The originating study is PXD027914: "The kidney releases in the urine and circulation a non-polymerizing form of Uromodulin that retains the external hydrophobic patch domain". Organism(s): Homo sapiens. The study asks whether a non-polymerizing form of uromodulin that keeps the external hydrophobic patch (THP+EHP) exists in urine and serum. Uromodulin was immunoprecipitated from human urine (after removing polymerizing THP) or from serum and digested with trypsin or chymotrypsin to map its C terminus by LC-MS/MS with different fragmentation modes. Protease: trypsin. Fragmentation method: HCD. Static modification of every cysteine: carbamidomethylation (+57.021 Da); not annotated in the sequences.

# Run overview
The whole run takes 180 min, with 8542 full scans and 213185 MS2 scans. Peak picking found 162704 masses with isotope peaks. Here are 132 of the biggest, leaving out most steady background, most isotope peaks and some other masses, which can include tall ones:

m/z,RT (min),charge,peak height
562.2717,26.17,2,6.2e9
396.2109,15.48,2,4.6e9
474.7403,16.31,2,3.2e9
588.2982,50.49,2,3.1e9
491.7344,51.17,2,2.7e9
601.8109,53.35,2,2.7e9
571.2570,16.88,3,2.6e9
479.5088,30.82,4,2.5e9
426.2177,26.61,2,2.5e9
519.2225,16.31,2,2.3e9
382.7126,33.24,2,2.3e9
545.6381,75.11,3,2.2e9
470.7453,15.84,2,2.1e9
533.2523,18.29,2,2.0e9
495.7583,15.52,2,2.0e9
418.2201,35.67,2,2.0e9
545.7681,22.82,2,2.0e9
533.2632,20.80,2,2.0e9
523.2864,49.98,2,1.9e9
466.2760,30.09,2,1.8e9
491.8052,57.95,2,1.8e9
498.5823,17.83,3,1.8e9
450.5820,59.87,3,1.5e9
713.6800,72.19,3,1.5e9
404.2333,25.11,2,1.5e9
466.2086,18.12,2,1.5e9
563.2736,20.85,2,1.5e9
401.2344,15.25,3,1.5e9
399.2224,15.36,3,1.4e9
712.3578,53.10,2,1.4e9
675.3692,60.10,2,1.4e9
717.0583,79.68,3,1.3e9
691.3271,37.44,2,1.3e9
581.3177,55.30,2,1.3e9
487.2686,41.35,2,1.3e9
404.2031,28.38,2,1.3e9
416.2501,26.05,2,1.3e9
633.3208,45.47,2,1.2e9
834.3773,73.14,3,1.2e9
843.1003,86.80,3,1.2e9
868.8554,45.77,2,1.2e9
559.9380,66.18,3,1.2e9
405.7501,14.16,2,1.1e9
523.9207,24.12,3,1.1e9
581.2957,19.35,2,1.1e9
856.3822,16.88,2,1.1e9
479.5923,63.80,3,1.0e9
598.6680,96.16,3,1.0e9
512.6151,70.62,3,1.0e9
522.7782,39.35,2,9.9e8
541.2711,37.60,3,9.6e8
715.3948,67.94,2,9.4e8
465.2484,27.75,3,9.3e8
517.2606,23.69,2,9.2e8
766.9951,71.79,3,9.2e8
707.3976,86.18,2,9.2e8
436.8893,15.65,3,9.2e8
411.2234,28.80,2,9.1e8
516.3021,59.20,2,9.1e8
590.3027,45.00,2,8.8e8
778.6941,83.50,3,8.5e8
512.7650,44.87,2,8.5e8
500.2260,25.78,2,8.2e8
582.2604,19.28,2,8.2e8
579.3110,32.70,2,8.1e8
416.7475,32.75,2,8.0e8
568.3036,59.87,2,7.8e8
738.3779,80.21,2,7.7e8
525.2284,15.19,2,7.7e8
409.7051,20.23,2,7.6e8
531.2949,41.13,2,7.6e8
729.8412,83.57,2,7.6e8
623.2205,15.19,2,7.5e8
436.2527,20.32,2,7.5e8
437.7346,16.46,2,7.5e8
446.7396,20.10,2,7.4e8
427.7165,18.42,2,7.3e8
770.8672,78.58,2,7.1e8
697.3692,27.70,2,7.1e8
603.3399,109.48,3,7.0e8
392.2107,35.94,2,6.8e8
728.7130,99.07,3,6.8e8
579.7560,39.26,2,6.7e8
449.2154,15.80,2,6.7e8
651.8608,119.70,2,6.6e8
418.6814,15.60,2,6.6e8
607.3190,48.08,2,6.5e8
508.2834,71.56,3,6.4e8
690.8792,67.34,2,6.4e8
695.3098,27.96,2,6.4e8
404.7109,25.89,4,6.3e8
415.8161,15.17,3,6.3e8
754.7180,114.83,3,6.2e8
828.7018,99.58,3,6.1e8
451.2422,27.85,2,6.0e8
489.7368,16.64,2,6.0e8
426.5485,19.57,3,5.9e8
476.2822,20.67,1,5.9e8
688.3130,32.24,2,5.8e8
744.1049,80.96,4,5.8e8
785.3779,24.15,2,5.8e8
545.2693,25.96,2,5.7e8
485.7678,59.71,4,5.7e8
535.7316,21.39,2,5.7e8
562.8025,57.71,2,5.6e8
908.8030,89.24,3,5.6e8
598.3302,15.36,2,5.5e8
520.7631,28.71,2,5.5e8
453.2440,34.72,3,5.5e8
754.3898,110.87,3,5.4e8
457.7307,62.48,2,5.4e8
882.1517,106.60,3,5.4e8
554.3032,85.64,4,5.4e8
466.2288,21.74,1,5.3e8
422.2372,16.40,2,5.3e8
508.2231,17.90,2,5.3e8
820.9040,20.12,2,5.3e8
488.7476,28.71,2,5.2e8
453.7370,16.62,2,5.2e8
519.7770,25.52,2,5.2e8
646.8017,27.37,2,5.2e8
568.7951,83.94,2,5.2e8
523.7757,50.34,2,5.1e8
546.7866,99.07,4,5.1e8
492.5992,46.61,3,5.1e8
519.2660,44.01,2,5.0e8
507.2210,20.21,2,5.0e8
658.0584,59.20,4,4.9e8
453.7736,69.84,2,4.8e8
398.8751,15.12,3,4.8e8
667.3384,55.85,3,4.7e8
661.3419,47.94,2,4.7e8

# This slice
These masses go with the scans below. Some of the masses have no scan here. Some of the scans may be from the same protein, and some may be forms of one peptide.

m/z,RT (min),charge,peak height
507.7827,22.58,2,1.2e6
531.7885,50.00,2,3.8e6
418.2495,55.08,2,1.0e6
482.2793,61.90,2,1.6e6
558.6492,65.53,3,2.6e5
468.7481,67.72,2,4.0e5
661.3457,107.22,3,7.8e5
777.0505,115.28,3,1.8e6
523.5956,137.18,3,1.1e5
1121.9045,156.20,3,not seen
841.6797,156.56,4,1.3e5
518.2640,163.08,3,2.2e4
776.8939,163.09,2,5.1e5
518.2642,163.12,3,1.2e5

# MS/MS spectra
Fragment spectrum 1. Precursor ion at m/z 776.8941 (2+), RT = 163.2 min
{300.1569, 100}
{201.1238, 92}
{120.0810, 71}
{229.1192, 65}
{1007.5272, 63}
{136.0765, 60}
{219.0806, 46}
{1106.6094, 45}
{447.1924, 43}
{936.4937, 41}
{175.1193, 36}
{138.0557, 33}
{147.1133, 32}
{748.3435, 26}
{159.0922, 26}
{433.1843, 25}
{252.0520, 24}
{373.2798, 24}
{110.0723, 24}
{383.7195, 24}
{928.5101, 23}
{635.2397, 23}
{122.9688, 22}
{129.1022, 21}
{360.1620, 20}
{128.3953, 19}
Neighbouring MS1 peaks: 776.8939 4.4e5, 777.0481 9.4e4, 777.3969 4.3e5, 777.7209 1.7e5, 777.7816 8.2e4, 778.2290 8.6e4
Assignments: 147.1133 y1; 373.2798 y3; 936.4937 y8; 1007.5272 y9; 229.1192 b2; 300.1569 b3; 447.1924 b4; 129.1022 y1-H2O; 201.1238 a2; 219.0806 int. AM[+15.9949]
Best match: DLAM[+15.9949]VASDMMVLLK (near certain, 99%)
Protein: Retinoid-inducible serine carboxypeptidase (SCPEP1, Q9HB40)

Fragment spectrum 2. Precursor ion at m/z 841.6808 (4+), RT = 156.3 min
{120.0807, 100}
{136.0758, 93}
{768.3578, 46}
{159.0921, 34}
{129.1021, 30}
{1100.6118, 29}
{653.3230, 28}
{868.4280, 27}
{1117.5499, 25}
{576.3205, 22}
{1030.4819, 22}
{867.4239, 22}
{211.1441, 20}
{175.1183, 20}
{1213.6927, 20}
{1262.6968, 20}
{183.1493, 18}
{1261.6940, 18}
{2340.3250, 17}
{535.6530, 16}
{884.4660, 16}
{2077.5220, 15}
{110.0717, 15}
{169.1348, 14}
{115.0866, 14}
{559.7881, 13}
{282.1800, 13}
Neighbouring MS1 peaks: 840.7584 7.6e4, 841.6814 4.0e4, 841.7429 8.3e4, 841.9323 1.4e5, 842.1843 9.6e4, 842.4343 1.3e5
Assignments: 653.3230 y7; 768.3578 y8; 867.4239 y9; 1030.4819 y10; 1100.6118 b10; 1213.6927 b11; 129.1021 y1-H2O; 884.4660 b16-H2O++; 120.0807 imm F; 136.0758 imm Y; 159.0921 imm W
Best match: KTTWLQAASLLFVDNPVGTGFSYVN[+0.9840]GSGAYAK (toss-up, 60%)
Protein: Retinoid-inducible serine carboxypeptidase (SCPEP1, Q9HB40), if the peptide is right

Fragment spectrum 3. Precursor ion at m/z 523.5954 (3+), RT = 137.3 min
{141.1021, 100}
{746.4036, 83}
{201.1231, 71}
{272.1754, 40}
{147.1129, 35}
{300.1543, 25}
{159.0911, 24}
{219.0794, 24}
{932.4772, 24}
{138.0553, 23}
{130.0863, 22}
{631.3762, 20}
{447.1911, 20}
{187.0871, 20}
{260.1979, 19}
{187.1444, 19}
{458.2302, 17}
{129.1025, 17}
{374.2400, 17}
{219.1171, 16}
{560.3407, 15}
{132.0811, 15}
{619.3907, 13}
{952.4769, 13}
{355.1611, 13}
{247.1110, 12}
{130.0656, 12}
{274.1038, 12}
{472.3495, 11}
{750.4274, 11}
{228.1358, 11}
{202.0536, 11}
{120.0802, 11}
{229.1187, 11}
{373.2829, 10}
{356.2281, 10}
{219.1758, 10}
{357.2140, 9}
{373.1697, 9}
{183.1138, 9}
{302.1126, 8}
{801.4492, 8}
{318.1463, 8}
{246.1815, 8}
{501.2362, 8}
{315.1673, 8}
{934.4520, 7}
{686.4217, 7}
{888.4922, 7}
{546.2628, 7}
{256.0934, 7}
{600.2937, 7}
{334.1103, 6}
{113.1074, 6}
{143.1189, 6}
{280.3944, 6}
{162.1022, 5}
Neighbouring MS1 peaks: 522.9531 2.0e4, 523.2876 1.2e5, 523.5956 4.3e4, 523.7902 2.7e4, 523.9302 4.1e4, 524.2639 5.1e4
Relative to scan 1, the neutral mass is about 15.99 Da heavier. The peaks in common include that scan's b2, b3, b4, y1 and y3. Moved by the same mass: that scan's y8 to 952.4769.
Assignments: 147.1129 y1; 260.1979 y2; 373.2829 y3; 187.1444 y3++; 472.3495 y4; 619.3907 y5; 750.4274 y6; 952.4769 y8; 229.1187 b2; 300.1543 b3; 447.1911 b4; 546.2628 b5; 129.1025 y1-H2O; 130.0863 y1-NH3; 888.4922 y8-CH4SO; 201.1231 a2; 256.0934 int. ASD-H2O; 274.1038 int. ASD; 318.1463 int. AM[+15.9949]V; 334.1103 int. SDM; 373.1697 int. VASD
Best match: DLAM[+15.9949]VASDMM[+15.9949]VLLK (very likely, 90%); DLAM[+15.9949]VASDM[+15.9949]MVLLK (long shot, 5%)
Protein: Retinoid-inducible serine carboxypeptidase (SCPEP1, Q9HB40)

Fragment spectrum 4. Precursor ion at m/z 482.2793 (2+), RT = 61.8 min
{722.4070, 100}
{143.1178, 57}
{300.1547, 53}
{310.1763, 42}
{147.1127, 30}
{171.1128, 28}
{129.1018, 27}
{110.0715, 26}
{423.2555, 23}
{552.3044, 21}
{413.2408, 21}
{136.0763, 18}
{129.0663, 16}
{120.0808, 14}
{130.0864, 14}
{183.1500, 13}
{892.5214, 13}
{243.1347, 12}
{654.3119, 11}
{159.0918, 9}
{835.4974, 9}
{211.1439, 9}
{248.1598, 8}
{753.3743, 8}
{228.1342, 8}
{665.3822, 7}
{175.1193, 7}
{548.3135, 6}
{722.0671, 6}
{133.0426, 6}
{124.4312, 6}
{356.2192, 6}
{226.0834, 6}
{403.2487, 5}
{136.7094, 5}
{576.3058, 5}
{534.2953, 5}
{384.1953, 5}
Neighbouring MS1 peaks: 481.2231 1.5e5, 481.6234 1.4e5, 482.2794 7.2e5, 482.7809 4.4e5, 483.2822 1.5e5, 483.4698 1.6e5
Assignments: 147.1127 y1; 310.1763 y2; 423.2555 y3; 552.3044 y4; 665.3822 y5; 722.4070 y6; 835.4974 y7; 892.5214 y8; 129.0663 b2; 129.1018 y1-H2O; 130.0864 y1-NH3; 534.2953 y4-H2O; 143.1178 int. GI-CO; 171.1128 int. GI; 228.1342 int. GIG; 243.1347 int. LE; 300.1547 int. GLE; 356.2192 int. LEL; 413.2408 int. IGLE; 136.0763 imm Y
Best match: AGIGLELYK (near certain, 99%)
Protein: Retinoid-inducible serine carboxypeptidase (SCPEP1, Q9HB40)

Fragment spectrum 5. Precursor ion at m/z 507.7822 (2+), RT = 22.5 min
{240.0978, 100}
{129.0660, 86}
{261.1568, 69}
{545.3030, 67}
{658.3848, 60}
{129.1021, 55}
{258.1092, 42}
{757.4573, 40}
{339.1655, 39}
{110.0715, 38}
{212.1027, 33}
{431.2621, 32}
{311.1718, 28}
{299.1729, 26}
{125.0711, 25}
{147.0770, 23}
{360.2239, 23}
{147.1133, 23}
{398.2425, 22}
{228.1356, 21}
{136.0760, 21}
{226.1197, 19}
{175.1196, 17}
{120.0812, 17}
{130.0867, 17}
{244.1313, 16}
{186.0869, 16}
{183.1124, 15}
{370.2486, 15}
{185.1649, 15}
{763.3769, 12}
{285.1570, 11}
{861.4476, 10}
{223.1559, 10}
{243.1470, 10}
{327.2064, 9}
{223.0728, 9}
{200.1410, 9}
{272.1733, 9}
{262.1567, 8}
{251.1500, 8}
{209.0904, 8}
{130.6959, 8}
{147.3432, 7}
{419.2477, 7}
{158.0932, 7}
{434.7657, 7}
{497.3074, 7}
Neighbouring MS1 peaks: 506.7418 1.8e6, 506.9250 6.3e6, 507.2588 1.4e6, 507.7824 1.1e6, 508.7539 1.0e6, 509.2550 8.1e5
Assignments: 147.1133 y1; 261.1568 y2; 360.2239 y3; 431.2621 y4; 545.3030 y5; 658.3848 y6; 757.4573 y7; 258.1092 b2; 129.1021 y1-H2O; 130.0867 y1-NH3; 243.1470 y2-H2O; 244.1313 y2-NH3; 240.0978 b2-H2O; 339.1655 b3-H2O; 158.0932 int. NA-CO; 186.0869 int. NA; 200.1410 int. QV-CO; 228.1356 int. QV; 285.1570 int. NAV; 299.1729 int. LNA; 398.2425 int. VLNA
Best match: EQVLNAVNK (near certain, 99%)
Protein: Retinoid-inducible serine carboxypeptidase (SCPEP1, Q9HB40)

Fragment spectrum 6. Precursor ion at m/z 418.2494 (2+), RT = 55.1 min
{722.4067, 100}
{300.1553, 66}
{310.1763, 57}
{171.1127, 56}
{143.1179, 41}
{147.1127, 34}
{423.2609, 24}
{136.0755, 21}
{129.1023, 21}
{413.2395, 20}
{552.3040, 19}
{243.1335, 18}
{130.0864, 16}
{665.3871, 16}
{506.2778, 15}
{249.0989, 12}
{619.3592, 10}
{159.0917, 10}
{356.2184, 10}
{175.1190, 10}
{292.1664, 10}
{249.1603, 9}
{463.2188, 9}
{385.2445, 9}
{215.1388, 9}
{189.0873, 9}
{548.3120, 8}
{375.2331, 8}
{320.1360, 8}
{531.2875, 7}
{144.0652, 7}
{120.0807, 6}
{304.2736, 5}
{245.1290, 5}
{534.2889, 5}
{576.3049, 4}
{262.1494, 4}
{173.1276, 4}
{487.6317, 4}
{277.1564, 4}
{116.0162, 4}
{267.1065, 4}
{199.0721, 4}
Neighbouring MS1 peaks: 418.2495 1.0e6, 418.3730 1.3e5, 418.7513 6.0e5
Against scan 4, this peptide measures about 128.06 Da lighter. Recurring here: scan 4's y1, y2, y3, y4, y5 and y6.
Assignments: 147.1127 y1; 310.1763 y2; 423.2609 y3; 552.3040 y4; 665.3871 y5; 722.4067 y6; 171.1127 b2; 413.2395 b4; 129.1023 y1-H2O; 130.0864 y1-NH3; 292.1664 y2-H2O; 534.2889 y4-H2O; 143.1179 a2; 385.2445 a4; 215.1388 int. LE-CO; 243.1335 int. LE; 249.1603 int. LY-CO; 277.1564 int. LY; 300.1553 int. GLE; 356.2184 int. LEL; 136.0755 imm Y
Best match: IGLELYK (near certain, 99%)
Protein: Retinoid-inducible serine carboxypeptidase (SCPEP1, Q9HB40) (or a close relative)

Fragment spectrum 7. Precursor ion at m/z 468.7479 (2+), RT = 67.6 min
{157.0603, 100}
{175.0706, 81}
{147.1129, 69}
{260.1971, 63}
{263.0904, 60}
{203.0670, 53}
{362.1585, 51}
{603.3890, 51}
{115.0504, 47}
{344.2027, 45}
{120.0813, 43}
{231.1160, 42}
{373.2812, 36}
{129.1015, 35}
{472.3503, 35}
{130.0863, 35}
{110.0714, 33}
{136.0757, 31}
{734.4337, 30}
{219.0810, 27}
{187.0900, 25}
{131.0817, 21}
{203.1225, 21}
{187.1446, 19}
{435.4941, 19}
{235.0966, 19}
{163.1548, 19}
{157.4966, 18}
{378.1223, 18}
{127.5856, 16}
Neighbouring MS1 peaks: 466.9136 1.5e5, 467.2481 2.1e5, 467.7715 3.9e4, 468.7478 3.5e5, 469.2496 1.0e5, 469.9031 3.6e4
Relative to scan 3, the neutral mass is about 632.28 Da lighter. Recurring here: that scan's y1, y2, y3 and y4.
Assignments: 147.1129 y1; 260.1971 y2; 373.2812 y3; 472.3503 y4; 603.3890 y5; 734.4337 y6; 203.0670 b2; 129.1015 y1-H2O; 130.0863 y1-NH3; 175.0706 a2; 344.2027 int. MVL; 362.1585 int. MMV
Best match: SDMMVLLK (near certain, 99%)
Protein: Retinoid-inducible serine carboxypeptidase (SCPEP1, Q9HB40)

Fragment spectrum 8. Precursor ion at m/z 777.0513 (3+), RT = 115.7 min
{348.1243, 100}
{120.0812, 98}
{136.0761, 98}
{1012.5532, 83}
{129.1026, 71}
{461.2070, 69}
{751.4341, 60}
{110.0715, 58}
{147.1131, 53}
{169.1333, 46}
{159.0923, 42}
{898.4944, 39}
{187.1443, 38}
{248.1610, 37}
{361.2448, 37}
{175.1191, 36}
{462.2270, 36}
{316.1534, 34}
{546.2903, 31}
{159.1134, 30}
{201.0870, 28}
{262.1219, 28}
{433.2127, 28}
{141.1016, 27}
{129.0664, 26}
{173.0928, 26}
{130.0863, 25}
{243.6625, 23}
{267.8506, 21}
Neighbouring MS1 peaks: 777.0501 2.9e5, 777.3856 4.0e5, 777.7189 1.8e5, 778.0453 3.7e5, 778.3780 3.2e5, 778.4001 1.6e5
Assignments: 147.1131 y1; 248.1610 y2; 361.2448 y3; 751.4341 y6; 1012.5532 y8; 201.0870 b2; 348.1243 b3; 461.2070 b4; 129.1026 y1-H2O; 130.0863 y1-NH3; 173.0928 a2; 433.2127 a4; 120.0812 imm F; 136.0761 imm Y
Best match: AEM[+15.9949]IIEQNTDGVNFYNILTK (very likely, 90%)
Protein: Retinoid-inducible serine carboxypeptidase (SCPEP1, Q9HB40)

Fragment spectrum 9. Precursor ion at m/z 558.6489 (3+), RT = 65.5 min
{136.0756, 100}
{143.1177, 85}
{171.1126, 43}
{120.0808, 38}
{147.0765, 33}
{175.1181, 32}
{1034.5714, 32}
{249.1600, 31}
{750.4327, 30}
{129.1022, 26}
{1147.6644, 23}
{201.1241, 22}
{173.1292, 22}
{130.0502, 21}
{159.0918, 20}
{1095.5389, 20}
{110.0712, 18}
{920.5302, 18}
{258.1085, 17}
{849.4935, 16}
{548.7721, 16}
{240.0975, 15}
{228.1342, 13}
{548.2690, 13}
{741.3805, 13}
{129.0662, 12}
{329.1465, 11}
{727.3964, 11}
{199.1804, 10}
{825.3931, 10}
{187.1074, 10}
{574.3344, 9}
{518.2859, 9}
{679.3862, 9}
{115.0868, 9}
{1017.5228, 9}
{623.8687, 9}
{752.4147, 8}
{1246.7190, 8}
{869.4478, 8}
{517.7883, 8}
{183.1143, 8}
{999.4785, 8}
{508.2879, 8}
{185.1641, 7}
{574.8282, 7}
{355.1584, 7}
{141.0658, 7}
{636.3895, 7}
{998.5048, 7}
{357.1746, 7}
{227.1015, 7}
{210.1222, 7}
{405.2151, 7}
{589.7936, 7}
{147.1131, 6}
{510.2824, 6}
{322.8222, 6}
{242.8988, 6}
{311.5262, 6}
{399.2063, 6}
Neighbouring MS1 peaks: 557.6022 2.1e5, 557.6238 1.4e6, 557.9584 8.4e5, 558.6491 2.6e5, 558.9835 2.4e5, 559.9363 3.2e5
Assignments: 175.1181 y1; 508.2879 y4; 636.3895 y5; 750.4327 y6; 849.4935 y7; 920.5302 y8; 1034.5714 y9; 517.7883 y9++; 1147.6644 y10; 574.3344 y10++; 1246.7190 y11; 623.8687 y11++; 752.4147 y13++; 171.1126 b2; 679.3862 y12-NH3++; 574.8282 b11-H2O++; 143.1177 a2; 228.1342 int. QV; 240.0975 int. EQ-H2O; 258.1085 int. EQ; 329.1465 int. AEQ; 357.1746 int. EQV; 136.0756 imm Y; 518.2859 y9++ iso1
Best match: VAEQVLNAVNKGLYR (near certain, 99%)
Protein: Retinoid-inducible serine carboxypeptidase (SCPEP1, Q9HB40)

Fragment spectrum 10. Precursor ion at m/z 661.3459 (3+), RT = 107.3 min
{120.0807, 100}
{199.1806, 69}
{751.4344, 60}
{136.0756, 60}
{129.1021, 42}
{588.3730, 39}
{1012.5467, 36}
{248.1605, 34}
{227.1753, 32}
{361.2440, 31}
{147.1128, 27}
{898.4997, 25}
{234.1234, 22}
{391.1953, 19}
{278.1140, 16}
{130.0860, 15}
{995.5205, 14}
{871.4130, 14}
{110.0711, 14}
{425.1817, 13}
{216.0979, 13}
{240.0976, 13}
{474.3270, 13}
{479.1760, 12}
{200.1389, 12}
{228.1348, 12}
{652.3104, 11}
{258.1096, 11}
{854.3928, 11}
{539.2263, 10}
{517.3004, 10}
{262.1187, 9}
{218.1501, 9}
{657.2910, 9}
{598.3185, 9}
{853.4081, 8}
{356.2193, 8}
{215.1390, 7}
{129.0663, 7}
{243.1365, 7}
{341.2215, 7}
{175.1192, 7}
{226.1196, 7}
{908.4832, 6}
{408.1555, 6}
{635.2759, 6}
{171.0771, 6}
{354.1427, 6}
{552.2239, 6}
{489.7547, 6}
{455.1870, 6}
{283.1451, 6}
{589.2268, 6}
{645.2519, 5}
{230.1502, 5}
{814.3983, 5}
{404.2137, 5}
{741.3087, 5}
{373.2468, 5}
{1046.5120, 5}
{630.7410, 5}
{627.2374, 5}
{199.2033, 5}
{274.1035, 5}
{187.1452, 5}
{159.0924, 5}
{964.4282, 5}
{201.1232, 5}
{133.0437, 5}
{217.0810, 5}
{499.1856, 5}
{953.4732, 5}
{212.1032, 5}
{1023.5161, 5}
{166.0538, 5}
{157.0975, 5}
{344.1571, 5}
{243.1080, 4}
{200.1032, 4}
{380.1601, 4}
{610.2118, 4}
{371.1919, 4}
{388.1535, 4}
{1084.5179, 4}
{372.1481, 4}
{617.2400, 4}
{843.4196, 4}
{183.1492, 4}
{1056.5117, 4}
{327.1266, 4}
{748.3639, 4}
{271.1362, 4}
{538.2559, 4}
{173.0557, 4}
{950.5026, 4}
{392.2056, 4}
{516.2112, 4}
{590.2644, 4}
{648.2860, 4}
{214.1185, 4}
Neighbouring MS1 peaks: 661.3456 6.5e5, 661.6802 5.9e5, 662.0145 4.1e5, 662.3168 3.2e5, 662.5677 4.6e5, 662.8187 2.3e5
Compared with scan 8, the neutral mass is about 347.12 Da lighter. Recurring here: scan 8's y1, y2, y3, y6 and y8.
Assignments: 147.1128 y1; 248.1605 y2; 361.2440 y3; 474.3270 y4; 588.3730 y5; 751.4344 y6; 898.4997 y7; 1012.5467 y8; 227.1753 b2; 356.2193 b3; 598.3185 b5; 814.3983 b7; 871.4130 b8; 1084.5179 b10; 129.1021 y1-H2O; 130.0860 y1-NH3; 230.1502 y2-H2O; 995.5205 y8-NH3; 853.4081 b8-H2O; 854.3928 b8-NH3; 199.1806 a2; 843.4196 a8; 157.0975 int. GV; 173.0557 int. DG; 187.1452 int. LT-CO; 200.1389 int. NI-CO; 214.1185 int. VN; 215.1390 int. LT; 216.0979 int. NT; 217.0810 int. TD; 228.1348 int. NI; 234.1234 int. NF-CO; 240.0976 int. EQ-H2O; 243.1080 int. QN; 258.1096 int. EQ; 262.1187 int. NF; 274.1035 int. TDG; 278.1140 int. YN; 344.1571 int. QNT; 354.1427 int. EQN-H2O; 371.1919 int. IEQ; 372.1481 int. EQN; 391.1953 int. YNI; 425.1817 int. NFY; 539.2263 int. NFYN; 120.0807 imm F; 136.0756 imm Y
Best match: IIEQNTDGVNFYNILTK (near certain, 99%)
Protein: Retinoid-inducible serine carboxypeptidase (SCPEP1, Q9HB40)

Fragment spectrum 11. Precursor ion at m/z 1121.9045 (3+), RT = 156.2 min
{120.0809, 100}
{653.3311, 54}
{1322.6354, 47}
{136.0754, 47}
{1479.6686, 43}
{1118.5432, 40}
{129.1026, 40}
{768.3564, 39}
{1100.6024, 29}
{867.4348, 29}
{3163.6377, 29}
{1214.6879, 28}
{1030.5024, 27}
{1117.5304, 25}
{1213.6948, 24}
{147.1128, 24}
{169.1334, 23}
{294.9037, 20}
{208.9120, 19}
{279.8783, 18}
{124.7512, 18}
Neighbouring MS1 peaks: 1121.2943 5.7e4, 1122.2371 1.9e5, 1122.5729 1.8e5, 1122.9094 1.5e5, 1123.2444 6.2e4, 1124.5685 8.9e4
Assignments: 147.1128 y1; 653.3311 y7; 768.3564 y8; 867.4348 y9; 1030.5024 y10; 1117.5304 y11; 1479.6686 y15; 1100.6024 b10; 1213.6948 b11; 129.1026 y1-H2O; 120.0809 imm F; 136.0754 imm Y; 1214.6879 b11 iso1
Best match: KTTWLQAASLLFVDNPVGTGFSYVN[+0.9840]GSGAYAK (very likely, 90%)
Protein: Retinoid-inducible serine carboxypeptidase (SCPEP1, Q9HB40)

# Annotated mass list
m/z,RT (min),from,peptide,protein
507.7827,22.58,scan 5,EQVLNAVNK,SCPEP1
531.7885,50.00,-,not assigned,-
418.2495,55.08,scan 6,IGLELYK,SCPEP1 (or a close relative)
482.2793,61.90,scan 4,AGIGLELYK,SCPEP1
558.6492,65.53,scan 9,VAEQVLNAVNKGLYR,SCPEP1
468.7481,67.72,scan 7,SDMMVLLK,SCPEP1
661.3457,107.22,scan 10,IIEQNTDGVNFYNILTK,SCPEP1
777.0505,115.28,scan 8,AEM[+15.9949]IIEQNTDGVNFYNILTK,SCPEP1
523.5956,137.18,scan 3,DLAM[+15.9949]VASDMM[+15.9949]VLLK (site uncertain),SCPEP1
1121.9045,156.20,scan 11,KTTWLQAASLLFVDNPVGTGFSYVN[+0.9840]GSGAYAK,SCPEP1
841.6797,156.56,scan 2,KTTWLQAASLLFVDNPVGTGFSYVN[+0.9840]GSGAYAK (uncertain),"SCPEP1, if the peptide is right"
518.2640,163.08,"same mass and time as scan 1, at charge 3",DLAM[+15.9949]VASDMMVLLK,SCPEP1
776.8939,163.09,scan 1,DLAM[+15.9949]VASDMMVLLK,SCPEP1
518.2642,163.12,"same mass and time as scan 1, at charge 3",DLAM[+15.9949]VASDMMVLLK,SCPEP1

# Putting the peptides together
- Scans 1, 3, 4, 5, 6, 7, 8, 9, 10 and 11: 9 peptides of Retinoid-inducible serine carboxypeptidase (SCPEP1, Q9HB40). These scans cover residues 102-147, 174-182, 233-247 and 256-275 of its 452 residues. 1 of the peptides could also come from a close relative. Scan 2 may belong here too.